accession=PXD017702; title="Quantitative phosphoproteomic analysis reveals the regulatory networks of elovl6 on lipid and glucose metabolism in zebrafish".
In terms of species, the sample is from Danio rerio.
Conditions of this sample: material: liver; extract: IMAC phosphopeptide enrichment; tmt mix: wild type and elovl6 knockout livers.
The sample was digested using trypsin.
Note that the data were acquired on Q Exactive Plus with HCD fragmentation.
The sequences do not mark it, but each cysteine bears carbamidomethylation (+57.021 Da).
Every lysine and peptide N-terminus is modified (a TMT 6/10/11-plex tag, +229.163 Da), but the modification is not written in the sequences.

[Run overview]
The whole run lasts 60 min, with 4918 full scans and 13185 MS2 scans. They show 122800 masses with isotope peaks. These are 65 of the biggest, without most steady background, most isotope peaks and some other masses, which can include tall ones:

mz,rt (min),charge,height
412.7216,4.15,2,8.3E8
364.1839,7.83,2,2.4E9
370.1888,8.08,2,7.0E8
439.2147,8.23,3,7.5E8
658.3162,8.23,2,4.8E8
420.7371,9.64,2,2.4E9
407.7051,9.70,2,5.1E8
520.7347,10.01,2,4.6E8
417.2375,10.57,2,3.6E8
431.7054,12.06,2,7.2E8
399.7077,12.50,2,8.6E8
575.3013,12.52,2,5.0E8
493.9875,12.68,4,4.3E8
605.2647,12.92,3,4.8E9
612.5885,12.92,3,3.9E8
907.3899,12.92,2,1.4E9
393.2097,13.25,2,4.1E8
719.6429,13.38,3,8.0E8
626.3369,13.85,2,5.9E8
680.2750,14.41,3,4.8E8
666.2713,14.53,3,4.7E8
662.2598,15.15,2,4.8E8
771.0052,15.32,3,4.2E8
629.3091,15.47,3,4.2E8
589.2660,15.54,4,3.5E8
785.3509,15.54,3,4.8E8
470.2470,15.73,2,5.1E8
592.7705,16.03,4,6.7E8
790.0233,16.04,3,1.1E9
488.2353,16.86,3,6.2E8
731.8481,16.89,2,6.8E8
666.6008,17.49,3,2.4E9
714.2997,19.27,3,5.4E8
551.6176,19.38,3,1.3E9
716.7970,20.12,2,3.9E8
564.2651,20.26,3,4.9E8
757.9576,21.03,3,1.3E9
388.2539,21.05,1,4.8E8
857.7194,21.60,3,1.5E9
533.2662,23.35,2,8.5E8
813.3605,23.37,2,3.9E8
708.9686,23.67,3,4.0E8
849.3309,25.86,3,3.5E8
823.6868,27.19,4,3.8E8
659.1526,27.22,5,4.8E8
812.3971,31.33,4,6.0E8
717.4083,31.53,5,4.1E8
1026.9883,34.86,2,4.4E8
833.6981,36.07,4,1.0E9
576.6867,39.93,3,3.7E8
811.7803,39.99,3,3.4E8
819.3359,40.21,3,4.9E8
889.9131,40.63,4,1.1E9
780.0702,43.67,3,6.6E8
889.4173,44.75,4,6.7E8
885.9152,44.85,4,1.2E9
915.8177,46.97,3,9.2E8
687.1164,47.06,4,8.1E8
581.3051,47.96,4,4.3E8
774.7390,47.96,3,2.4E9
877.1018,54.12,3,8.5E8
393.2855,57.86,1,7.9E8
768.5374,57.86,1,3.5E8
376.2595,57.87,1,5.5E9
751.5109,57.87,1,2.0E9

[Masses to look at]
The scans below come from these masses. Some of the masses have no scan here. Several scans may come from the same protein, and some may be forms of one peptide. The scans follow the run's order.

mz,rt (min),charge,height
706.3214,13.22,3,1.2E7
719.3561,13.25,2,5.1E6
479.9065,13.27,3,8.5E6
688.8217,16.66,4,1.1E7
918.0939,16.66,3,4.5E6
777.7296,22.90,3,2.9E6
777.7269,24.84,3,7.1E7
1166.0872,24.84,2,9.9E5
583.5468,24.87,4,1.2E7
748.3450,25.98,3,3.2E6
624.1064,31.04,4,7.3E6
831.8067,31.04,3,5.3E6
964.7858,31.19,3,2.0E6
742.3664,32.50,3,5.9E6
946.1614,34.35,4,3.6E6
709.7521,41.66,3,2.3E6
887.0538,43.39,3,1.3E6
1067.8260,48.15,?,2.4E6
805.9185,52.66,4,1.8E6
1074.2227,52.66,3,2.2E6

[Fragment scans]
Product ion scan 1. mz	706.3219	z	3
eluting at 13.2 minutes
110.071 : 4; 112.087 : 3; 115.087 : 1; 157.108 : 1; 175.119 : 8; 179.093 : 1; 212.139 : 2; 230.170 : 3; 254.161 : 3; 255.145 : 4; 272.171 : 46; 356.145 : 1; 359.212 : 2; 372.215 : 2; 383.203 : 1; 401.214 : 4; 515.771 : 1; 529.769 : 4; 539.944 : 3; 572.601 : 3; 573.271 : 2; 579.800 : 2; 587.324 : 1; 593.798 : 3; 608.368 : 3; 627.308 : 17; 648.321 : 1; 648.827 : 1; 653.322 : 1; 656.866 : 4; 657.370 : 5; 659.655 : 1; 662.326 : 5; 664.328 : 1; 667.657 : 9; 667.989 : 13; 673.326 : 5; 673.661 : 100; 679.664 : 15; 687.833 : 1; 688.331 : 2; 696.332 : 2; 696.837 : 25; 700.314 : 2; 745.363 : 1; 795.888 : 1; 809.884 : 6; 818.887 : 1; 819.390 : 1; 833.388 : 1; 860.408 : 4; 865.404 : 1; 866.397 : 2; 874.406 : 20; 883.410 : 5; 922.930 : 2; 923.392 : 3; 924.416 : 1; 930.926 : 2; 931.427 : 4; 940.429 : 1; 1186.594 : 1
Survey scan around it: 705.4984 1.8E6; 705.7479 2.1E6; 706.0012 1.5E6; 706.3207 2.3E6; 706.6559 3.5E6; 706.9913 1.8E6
Call: EVEREGEQHS[Phospho]PEEPR (prob. 99%)
Protein: Protein capicua homolog (cicb, A0A8M2BKS3)
Fragment annotation:
673.661  precursor-H3PO4+++
272.171  y2
696.837  b10-H3PO4++
874.406  b13-H3PO4++
627.308  y5
175.119  y1
809.884  b12-H3PO4++
662.326  b9++
529.769  b7++
401.214  y3
255.145  y2-NH3
110.071  Imm-H
230.170  whole tag
593.798  b8++
254.161  y2-H2O
923.392  b13++
112.087  Imm-R-NH3
696.332  y6-H3PO4
700.314  precursor-H2O+++
922.930  b14-H3PO4++
359.212  b1
372.215  b4++
653.322  b9-H2O++
833.388  y7-H3PO4
587.324  b3
1186.594  b8
383.203  y3-H2O
157.108  y1-H2O
356.145  int(PEE)
745.363  b11-H3PO4++

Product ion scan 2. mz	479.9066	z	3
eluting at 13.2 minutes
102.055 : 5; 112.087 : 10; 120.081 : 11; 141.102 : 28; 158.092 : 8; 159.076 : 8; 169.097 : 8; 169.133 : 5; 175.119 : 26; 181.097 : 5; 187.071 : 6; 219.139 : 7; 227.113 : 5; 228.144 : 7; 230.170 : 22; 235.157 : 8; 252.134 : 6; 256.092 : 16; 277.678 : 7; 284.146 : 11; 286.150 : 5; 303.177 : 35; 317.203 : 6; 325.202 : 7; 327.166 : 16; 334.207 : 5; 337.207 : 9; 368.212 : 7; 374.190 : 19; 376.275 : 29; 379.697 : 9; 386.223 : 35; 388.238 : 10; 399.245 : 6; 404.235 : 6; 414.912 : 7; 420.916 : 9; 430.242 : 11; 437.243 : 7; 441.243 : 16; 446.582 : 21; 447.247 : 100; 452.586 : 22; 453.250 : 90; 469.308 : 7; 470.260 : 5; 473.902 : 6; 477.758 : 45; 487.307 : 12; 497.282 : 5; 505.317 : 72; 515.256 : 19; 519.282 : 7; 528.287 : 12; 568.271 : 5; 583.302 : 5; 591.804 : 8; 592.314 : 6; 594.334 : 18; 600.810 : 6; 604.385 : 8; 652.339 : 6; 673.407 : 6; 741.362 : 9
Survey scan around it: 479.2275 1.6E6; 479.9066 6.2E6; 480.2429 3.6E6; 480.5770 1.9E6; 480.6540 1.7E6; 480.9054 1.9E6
Call: SS[Phospho]PVSRPDAGR (prob. 98%)
Protein: Biogenesis of lysosome-related organelles complex 1 subunit 3 isoform X1 (bloc1s3, A0AC58HB02)
Fragment annotation:
447.247  precursor-H3PO4+++
477.758  y9++
386.223  b2-H3PO4
303.177  y3
175.119  y1
230.170  whole tag
515.256  y5
112.087  Imm-R-NH3
379.697  y7++
741.362  y7-NH3
158.092  y1-NH3
519.282  b8-H3PO4++
652.339  int(PVSRPD)
473.902  precursor-H2O+++
317.203  b1
568.271  b8++
286.150  y3-NH3

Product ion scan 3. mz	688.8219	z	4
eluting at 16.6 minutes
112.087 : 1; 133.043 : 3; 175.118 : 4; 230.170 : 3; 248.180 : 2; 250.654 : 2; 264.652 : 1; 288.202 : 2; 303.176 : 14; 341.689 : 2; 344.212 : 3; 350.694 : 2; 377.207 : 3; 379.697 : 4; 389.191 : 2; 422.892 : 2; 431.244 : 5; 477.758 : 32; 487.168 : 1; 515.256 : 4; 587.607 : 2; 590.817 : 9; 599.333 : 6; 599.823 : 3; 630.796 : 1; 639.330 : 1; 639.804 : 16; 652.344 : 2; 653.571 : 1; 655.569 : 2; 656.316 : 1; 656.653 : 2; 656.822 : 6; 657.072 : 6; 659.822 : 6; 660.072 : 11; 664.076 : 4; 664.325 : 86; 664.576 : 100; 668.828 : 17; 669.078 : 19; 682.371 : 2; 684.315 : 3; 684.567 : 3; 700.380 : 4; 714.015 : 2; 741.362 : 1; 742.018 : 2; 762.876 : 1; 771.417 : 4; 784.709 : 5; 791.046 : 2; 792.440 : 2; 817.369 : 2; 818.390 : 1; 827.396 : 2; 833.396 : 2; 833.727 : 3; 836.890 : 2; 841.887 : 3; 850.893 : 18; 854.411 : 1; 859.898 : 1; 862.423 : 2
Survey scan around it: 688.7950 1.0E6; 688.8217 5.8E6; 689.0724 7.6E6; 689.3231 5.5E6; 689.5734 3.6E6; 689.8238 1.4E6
Against scan 2, the neutral mass is about 1314.56 Da heavier. Recurring here: that scan's y1, y3, y5, y7++ and y9++.
Call: NSPATACAQEERSS[Phospho]PVSRPDAGR (prob. 90%); else NSPATACAQEERS[Phospho]SPVSRPDAGR (prob. 10%)
Protein: Biogenesis of lysosome-related organelles complex 1 subunit 3 isoform X1 (bloc1s3, A0AC58HB02)
Fragment annotation for the leading candidate:
664.576  precursor-H3PO4++++ isotope
664.325  precursor-H3PO4++++
477.758  y9++
850.893  b14-H3PO4++
303.176  y3
599.333  b4
431.244  b2
515.256  y5
771.417  b6
700.380  b5
175.118  y1
379.697  y7++
684.315  precursor-H2O++++
133.043  Imm-C(cam)
684.567  precursor-NH3++++
230.170  whole tag
344.212  b1
817.369  b20+++
682.371  b5-H2O
862.423  y16-H3PO4++
741.362  y7-NH3
762.876  y14-H3PO4++
112.087  Imm-R-NH3

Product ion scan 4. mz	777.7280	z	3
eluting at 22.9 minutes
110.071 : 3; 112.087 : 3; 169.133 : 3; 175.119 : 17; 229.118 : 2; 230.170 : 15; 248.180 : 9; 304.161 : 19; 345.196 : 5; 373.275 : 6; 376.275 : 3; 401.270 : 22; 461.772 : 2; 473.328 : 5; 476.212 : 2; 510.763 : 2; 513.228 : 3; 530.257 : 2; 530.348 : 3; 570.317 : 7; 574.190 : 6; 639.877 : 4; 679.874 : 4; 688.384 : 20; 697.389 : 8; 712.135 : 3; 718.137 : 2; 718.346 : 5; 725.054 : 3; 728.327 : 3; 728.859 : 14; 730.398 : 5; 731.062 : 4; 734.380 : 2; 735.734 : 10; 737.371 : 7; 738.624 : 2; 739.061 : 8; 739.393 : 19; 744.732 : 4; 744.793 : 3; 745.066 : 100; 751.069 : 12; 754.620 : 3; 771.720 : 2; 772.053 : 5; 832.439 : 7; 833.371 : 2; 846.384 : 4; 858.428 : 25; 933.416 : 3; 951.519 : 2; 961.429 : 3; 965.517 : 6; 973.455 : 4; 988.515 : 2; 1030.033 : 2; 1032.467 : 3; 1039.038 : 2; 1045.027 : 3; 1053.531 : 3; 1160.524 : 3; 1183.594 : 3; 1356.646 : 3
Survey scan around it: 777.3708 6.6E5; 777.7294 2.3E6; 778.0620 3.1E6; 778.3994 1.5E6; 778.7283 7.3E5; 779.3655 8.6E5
Call: DRS[Phospho]PVRQPIDNLTPEER (prob. 99%)
Protein: RNA-binding motif protein 39a (rbm39a, Q803H1)
Fragment annotation:
745.066  precursor-H3PO4+++
858.428  y7
688.384  b10-H3PO4++
304.161  y2
175.119  y1
230.170  whole tag
728.859  b10-NH3++
832.439  y14++
737.371  b10++
570.317  b3-H3PO4
965.517  b15-H3PO4++
772.053  precursor-NH3+++
345.196  b1
973.455  y8
112.087  Imm-R-NH3
513.228  y4-NH3
1183.594  y10
461.772  b6-H3PO4++
771.720  precursor-H2O+++
1030.033  b16-H3PO4++
229.118  int(ID)
734.380  y12++
510.763  b6++
530.257  y4

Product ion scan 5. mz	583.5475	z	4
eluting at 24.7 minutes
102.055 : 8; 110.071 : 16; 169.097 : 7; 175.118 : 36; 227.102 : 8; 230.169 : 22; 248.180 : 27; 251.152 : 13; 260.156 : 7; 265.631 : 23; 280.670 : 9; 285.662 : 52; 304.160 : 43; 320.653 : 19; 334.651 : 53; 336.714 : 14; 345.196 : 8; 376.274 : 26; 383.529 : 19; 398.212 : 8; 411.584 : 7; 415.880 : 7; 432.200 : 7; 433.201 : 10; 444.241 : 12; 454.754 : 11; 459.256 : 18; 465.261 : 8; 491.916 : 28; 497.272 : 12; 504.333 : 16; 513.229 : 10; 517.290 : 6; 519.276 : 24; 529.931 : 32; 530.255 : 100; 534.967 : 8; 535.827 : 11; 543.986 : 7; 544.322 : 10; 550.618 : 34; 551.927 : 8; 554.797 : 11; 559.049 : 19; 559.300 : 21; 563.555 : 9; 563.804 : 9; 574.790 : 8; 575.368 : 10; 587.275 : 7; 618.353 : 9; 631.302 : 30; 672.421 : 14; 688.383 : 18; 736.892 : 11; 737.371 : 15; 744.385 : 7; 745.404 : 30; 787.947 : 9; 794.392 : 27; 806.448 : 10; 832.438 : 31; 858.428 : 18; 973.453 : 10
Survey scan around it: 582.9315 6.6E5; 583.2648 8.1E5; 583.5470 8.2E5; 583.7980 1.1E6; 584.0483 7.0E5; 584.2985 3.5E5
Same neutral mass as scan 4, at another charge, but 2 min later. The peaks in common include scan 4's b1, b10++, y1, y2, y4, y7, y8 and y14++.
Call: DRS[Phospho]PVRQPIDNLTPEER (prob. 99%)
Protein: RNA-binding motif protein 39a (rbm39a, Q803H1)
Fragment annotation:
530.255  y4
334.651  b3++
285.662  b3-H3PO4++
304.160  y2
175.118  y1
529.931  b11+++
832.438  y14++
631.302  y5
745.404  b11-H3PO4++
491.916  b10+++
794.392  b11++
265.631  y4++
230.169  whole tag
559.300  precursor-H3PO4++++ isotope
559.049  precursor-H3PO4++++
383.529  b7+++
858.428  y7
688.383  b10-H3PO4++
737.371  b10++
251.152  b2++
513.229  y4-NH3
973.453  y8
433.201  y3
102.055  Imm-E
574.790  b7++
345.196  b1
227.102  int(PE)
415.880  b8+++
744.385  y6

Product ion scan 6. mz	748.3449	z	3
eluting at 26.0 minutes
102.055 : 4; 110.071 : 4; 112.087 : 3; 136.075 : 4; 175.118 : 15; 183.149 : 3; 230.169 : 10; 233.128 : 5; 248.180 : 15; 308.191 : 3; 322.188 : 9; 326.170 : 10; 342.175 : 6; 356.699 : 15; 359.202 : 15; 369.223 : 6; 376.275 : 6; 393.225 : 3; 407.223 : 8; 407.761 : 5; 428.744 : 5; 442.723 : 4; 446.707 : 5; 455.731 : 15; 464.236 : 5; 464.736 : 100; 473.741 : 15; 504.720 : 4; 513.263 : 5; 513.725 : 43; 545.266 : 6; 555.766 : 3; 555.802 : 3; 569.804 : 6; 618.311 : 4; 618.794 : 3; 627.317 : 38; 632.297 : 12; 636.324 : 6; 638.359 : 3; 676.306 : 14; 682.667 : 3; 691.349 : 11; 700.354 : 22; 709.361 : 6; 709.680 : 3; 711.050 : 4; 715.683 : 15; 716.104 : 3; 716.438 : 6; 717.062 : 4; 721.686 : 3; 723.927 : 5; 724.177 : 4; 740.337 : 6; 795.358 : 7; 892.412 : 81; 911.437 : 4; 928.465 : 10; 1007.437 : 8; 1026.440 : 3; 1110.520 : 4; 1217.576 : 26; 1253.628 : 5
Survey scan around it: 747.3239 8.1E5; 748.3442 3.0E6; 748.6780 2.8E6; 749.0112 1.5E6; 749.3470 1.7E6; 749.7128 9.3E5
Call: RQES[Phospho]TDPLDPYSGEPSR (prob. 95%)
Protein: Sulfite oxidase, mitochondrial isoform X1 (suox, A0AC58GR14)
Fragment annotation:
464.736  b6-H3PO4++
892.412  y8
513.725  b6++
627.317  b9-H3PO4++
1217.576  y11
359.202  y3
715.683  precursor-H3PO4+++
175.118  y1
356.699  b4-H3PO4++
676.306  b9++
632.297  y6
230.169  whole tag
928.465  b6-H3PO4
326.170  int(DPL)
322.188  b3++
407.223  b5-H3PO4++
1007.437  y9
795.358  y7
342.175  y3-NH3
545.266  y5
569.804  b8-H3PO4++
446.707  y8++
513.263  b7-H3PO4++
1253.628  b9-H3PO4
102.055  Imm-E
136.075  Imm-Y
504.720  b6-H2O++
112.087  Imm-R-NH3
618.794  b8++
1026.440  b6

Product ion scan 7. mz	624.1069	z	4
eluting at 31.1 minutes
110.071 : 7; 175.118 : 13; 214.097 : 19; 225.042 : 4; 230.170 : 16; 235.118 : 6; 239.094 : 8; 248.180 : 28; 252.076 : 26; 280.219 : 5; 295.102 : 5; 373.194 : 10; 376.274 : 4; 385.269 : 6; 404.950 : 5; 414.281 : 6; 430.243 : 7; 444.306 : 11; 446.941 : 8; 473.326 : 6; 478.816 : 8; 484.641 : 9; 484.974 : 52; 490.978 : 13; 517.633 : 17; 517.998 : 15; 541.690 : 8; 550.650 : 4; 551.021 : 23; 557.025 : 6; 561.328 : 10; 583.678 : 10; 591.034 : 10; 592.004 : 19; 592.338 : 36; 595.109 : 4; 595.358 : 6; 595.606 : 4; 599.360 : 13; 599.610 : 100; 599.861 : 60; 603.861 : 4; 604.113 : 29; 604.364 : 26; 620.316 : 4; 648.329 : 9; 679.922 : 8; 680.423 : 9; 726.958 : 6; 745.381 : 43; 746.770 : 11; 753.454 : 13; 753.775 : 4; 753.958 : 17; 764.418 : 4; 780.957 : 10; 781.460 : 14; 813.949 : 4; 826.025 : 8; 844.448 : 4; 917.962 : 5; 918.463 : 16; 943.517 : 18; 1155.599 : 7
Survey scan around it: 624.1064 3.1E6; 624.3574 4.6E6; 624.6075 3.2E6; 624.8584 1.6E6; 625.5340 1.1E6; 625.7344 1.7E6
Call: KLS[Phospho]NKPDVVPSGVTER (prob. 90%)
Protein: Zinc transporter 6 isoform X1 (slc30a6, A0AC58H0R6)
Fragment annotation:
599.610  precursor-H3PO4++++
599.861  precursor-H3PO4++++ isotope
745.381  y7
943.517  y9
517.633  b7+++
230.170  whole tag
175.118  y1
583.678  b9+++
373.194  y7++
648.329  y6
826.025  b9-H3PO4++
446.941  b5+++
1155.599  y11
385.269  b3-H3PO4++
726.958  b7-H3PO4++
844.448  y8
813.949  y13++

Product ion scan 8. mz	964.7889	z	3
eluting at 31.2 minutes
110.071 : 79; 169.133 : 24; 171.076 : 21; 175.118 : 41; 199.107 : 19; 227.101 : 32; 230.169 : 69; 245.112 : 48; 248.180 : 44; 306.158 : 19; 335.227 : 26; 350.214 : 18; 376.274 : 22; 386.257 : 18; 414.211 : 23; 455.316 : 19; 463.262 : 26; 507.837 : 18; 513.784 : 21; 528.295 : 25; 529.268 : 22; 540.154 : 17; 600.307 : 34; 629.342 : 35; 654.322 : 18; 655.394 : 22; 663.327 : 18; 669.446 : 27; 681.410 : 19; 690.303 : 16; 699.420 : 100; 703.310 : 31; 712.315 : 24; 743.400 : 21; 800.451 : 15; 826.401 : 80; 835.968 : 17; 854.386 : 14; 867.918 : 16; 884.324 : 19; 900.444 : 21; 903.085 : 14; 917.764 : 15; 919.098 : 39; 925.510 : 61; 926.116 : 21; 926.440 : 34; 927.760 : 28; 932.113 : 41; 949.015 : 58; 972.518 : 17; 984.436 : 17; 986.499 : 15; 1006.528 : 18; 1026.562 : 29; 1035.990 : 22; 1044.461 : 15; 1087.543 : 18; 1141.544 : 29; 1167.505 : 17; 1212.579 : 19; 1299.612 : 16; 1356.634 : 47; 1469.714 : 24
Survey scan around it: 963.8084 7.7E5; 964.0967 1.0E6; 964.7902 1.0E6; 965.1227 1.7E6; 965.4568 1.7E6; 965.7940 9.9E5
Call: QS[Phospho]TVETETHTLGSATDVPEAPQER (prob. 60%); else QST[Phospho]VETETHTLGSATDVPEAPQER (prob. 35%)
Protein: RING-type E3 ubiquitin transferase (rlim, E7FH41)
Fragment annotation for the leading candidate:
826.401  y7
110.071  Imm-H
230.169  whole tag
1356.634  y13
175.118  y1
600.307  y5
703.310  b10-H2O++
1141.544  y10
528.295  b3-H3PO4
712.315  b10++
1469.714  y14
414.211  y3-H2O
529.268  y4
1212.579  y11
1087.543  b8-H3PO4
663.327  b10-H3PO4++
1167.505  b8-H2O
984.436  b16++
1299.612  y12
986.499  b7-H3PO4
854.386  b5

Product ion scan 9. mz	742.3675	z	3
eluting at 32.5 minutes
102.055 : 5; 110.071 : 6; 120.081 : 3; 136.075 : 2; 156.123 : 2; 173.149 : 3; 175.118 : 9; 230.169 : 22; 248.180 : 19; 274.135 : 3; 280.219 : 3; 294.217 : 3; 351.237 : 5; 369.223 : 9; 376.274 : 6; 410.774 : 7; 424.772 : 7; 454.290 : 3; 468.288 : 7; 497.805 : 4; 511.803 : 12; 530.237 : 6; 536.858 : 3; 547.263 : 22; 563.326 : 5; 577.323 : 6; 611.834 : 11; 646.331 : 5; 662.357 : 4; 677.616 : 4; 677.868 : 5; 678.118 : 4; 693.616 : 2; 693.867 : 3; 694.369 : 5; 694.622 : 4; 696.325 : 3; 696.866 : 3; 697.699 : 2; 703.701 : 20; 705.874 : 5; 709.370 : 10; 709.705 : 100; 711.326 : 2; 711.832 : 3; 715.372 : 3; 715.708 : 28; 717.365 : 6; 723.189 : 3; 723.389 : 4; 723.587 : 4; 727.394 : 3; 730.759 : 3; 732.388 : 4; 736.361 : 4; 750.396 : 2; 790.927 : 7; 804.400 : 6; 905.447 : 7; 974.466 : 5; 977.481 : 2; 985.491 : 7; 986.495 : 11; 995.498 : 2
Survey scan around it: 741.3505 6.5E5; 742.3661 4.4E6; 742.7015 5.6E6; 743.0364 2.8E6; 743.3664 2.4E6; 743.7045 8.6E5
Call: KNFSSMS[Phospho]TSAVPMGSR (prob. 99%)
Protein: Keratin 5 (krt5, F1QV31) (or a close relative)
Fragment annotation:
709.705  precursor-H3PO4+++
547.263  y5
230.169  whole tag
511.803  b5++
611.834  b7-H3PO4++
175.118  y1
468.288  b4++
790.927  b11-H3PO4++
905.447  y9
424.772  b3++
577.323  b6++
530.237  y5-NH3
804.400  y8
717.365  y7
974.466  y10-H3PO4
646.331  y6
351.237  b2++
705.874  b9-H3PO4++
662.357  b8-H3PO4++
736.361  precursor-H2O+++
120.081  Imm-F
274.135  y5++
294.217  b1++

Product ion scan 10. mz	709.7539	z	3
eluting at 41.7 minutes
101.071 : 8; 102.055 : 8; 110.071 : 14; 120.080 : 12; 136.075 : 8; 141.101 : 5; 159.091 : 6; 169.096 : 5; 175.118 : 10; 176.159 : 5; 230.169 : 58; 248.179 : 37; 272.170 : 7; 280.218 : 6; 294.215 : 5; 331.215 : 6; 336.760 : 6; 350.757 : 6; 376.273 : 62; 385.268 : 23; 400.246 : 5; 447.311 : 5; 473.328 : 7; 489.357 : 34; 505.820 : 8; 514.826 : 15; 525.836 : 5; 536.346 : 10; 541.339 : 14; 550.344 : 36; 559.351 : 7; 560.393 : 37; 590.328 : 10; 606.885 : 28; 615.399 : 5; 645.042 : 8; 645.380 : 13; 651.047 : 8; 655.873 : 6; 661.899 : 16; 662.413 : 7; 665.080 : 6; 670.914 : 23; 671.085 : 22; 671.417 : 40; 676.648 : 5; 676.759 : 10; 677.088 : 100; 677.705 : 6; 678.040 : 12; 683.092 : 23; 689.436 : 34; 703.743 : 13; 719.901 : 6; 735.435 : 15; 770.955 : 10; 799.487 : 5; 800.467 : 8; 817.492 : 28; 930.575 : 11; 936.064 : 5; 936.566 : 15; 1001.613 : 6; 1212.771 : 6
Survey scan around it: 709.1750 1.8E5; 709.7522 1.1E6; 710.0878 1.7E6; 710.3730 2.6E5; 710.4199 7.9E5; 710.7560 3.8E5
Call: KIS[Phospho]GTTALQEALK (prob. 90%)
Protein: CAP-Gly domain-containing linker protein 1 isoform X1 (clip1a, A0AA54CQ70)
Fragment annotation:
677.088  precursor-H3PO4+++
376.273  y1
230.169  whole tag
560.393  y3
550.344  b7-H3PO4++
689.436  y4
489.357  y2
606.885  b8-H3PO4++
817.492  y5
670.914  b9-H3PO4++
385.268  b3-H3PO4++
735.435  b10-H3PO4++
514.826  b6-H3PO4++
703.743  precursor-H2O+++
930.575  y6
770.955  b11-H3PO4++
590.328  b7-H2O++
800.467  y5-NH3
101.071  Imm-Q
102.055  Imm-E
1212.771  b8-H3PO4
1001.613  y7
350.757  b2++
655.873  b8++
719.901  b9++
400.246  y5-H2O++
294.215  b1++
799.487  y5-H2O

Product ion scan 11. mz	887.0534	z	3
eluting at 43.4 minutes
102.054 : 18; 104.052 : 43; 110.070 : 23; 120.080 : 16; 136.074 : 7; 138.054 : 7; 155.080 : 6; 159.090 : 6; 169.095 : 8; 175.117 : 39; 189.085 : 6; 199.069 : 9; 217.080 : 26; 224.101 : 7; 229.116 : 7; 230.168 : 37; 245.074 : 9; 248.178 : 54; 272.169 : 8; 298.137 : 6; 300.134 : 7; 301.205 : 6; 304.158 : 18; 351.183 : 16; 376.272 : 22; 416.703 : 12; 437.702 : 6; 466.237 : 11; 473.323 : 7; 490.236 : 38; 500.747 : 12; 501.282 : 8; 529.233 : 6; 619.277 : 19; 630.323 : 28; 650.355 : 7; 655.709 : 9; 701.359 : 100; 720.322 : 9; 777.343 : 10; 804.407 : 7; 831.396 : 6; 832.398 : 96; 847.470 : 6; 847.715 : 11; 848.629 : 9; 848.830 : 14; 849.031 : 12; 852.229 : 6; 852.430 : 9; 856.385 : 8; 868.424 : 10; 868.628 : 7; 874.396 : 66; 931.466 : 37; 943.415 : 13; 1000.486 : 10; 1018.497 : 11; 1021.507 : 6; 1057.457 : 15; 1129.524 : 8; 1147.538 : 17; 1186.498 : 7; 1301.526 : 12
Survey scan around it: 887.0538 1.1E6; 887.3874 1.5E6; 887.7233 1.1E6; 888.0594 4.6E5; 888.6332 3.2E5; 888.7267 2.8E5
Call: AAEEAMVSELDENS[Phospho]PGTEWER (prob. 99%)
Protein: Clathrin light chain (clta, Q6P937)
Fragment annotation:
701.359  b5
832.398  b6
874.396  y7
104.052  Imm-M
175.117  y1
490.236  y3
230.168  whole tag
931.466  b7
630.323  b4
217.080  int(SE)
619.277  y4
304.158  y2
102.054  Imm-E
1147.538  b9
1057.457  y9-H3PO4
943.415  y8-H3PO4
1301.526  y11-H3PO4
1018.497  b8
1000.486  b8-H2O
777.343  y6
720.322  y5
245.074  int(DE)
199.069  int(SE-H2O)
501.282  b3
1129.524  b9-H2O
856.385  y7-H2O
229.116  int(LD)
804.407  a6
1186.498  y10-H3PO4
189.085  int(SE-CO)
437.702  y7++
301.205  b1
159.090  Imm-W
529.233  y9-H3PO4++
155.080  int(PG)

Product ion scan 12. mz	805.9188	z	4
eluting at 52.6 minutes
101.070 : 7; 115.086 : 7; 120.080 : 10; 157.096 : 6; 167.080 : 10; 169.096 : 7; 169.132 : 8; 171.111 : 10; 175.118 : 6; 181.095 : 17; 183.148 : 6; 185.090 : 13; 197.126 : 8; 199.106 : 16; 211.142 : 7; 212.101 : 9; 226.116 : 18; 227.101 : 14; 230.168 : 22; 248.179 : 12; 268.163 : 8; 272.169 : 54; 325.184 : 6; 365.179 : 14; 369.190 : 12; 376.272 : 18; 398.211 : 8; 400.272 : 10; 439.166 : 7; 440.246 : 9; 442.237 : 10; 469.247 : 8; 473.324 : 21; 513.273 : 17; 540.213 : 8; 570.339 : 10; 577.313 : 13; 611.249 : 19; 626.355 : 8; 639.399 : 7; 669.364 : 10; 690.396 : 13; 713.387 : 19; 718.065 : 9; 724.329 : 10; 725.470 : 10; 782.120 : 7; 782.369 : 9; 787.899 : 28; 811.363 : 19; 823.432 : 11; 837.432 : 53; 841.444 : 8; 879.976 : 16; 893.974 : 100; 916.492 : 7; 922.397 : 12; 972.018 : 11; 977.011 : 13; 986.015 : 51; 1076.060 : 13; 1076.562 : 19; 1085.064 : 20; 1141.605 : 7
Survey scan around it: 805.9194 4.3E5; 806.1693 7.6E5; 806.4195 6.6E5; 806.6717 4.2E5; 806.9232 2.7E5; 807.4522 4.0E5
Call: FAELPEFRPEEVLPSPTLQSLATS[Phospho]PR (prob. 98%)
Protein: Protein capicua homolog (cicb, A0A8M2BKS3)
Fragment annotation:
893.974  b13++
272.169  y2
837.432  b12++
986.015  b15++
787.899  b11++
230.168  whole tag
1085.064  b17++
611.249  y5
713.387  y7-H3PO4
811.363  y7
1076.562  b17-H2O++ isotope
513.273  y5-H3PO4
181.095  int(PT-H2O)
199.106  int(PT)
227.101  int(PE)
690.396  b4
977.011  b15-H2O++
577.313  b3
1076.060  b17-H2O++
185.090  int(PS)
922.397  y8-NH3
167.080  int(PS-H2O)
120.080  Imm-F
442.237  y4-H3PO4
171.111  int(PT-CO)
724.329  y6
440.246  int(PTLQ)
841.444  y8-H3PO4
540.213  y4
626.355  y6-H3PO4
101.070  Imm-Q
1141.605  b18++
916.492  b6
439.166  y3
211.142  int(LP)
175.118  y1
157.096  int(PS-CO)
183.148  int(LP-CO)

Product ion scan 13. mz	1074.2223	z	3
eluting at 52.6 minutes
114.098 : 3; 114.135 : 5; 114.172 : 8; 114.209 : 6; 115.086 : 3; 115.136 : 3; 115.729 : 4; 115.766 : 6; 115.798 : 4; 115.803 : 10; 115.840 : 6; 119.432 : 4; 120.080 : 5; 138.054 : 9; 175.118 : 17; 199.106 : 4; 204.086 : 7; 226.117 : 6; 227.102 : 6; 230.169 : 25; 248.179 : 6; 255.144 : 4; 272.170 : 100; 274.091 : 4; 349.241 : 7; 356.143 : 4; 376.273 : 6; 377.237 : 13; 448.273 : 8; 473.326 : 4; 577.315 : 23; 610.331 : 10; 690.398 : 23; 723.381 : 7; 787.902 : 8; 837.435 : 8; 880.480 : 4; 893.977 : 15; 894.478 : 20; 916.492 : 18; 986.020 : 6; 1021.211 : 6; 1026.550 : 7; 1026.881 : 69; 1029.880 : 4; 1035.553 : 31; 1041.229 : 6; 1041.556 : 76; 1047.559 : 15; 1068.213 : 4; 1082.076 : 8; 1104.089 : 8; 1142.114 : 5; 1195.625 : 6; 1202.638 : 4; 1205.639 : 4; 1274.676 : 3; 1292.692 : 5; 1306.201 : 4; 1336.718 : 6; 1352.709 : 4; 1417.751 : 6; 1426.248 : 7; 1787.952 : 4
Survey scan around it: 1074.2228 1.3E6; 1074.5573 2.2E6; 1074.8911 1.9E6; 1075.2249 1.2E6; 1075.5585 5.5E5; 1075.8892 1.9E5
The same neutral mass as scan 12, in a different charge state and at about the same time. Recurring here: scan 12's b4, b6, b11++, b12++, b13++, b15++, y1 and y2.
Call: FAELPEFRPEEVLPSPTLQSLATS[Phospho]PR (prob. 85%); else FAELPEFRPEEVLPSPTLQS[Phospho]LATSPR (prob. 10%)
Protein: Protein capicua homolog (cicb, A0A8M2BKS3)
Fragment annotation for the leading candidate:
272.170  y2
1041.556  precursor-H3PO4+++
230.169  whole tag
577.315  b3
690.398  b4
894.478  b13++ isotope
916.492  b6
175.118  y1
893.977  b13++
377.237  b1
610.331  b8++
1104.089  y20-H3PO4++
448.273  b2
837.435  b12++
787.902  b11++
1426.248  b24-H3PO4++
723.381  b10++
349.241  a1
1336.718  y13-H3PO4
227.102  int(PE)
986.020  b15++
120.080  Imm-F
1068.213  precursor-H2O+++
255.144  y2-NH3
1205.639  b19++
1202.638  b8-NH3
356.143  int(PEE)
199.106  int(PT)

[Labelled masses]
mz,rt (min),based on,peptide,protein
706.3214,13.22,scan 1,EVEREGEQHS[Phospho]PEEPR,cicb
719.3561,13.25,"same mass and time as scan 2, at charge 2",SS[Phospho]PVSRPDAGR,bloc1s3
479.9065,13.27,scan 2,SS[Phospho]PVSRPDAGR,bloc1s3
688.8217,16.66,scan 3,NSPATACAQEERSS[Phospho]PVSRPDAGR (site uncertain),bloc1s3
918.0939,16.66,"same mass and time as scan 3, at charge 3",NSPATACAQEERSS[Phospho]PVSRPDAGR (site uncertain),bloc1s3
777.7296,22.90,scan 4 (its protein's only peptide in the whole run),DRS[Phospho]PVRQPIDNLTPEER,rbm39a (rests on one peptide)
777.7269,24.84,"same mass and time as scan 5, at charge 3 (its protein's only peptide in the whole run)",DRS[Phospho]PVRQPIDNLTPEER,rbm39a (rests on one peptide)
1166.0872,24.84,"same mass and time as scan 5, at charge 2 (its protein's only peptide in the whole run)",DRS[Phospho]PVRQPIDNLTPEER,rbm39a (rests on one peptide)
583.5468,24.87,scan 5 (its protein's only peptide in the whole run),DRS[Phospho]PVRQPIDNLTPEER,rbm39a (rests on one peptide)
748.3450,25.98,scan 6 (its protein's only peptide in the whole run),RQES[Phospho]TDPLDPYSGEPSR,suox (rests on one peptide)
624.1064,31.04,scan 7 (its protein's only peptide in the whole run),KLS[Phospho]NKPDVVPSGVTER,slc30a6 (rests on one peptide)
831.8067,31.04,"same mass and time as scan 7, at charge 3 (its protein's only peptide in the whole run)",KLS[Phospho]NKPDVVPSGVTER,slc30a6 (rests on one peptide)
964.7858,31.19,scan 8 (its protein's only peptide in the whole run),QS[Phospho]TVETETHTLGSATDVPEAPQER (site uncertain),rlim (rests on one peptide)
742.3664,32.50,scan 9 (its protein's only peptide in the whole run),KNFSSMS[Phospho]TSAVPMGSR,krt5 (or a close relative) (rests on one peptide)
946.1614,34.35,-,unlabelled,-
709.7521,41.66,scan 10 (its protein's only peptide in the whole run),KIS[Phospho]GTTALQEALK,clip1a (rests on one peptide)
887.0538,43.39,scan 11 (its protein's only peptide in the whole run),AAEEAMVSELDENS[Phospho]PGTEWER,clta (rests on one peptide)
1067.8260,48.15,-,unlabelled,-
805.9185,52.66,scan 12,FAELPEFRPEEVLPSPTLQSLATS[Phospho]PR,cicb
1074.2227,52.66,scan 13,FAELPEFRPEEVLPSPTLQSLATS[Phospho]PR (site uncertain),cicb

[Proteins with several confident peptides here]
- Scans 1, 12 and 13: 2 peptides of Protein capicua homolog (cicb, A0A8M2BKS3). These scans cover residues 2412-2437 and 2608-2622 of its 2632 residues.
- Scans 2 and 3: 2 peptides of Biogenesis of lysosome-related organelles complex 1 subunit 3 isoform X1 (bloc1s3, A0AC58HB02). These scans cover residues 84-106 of its 204 residues.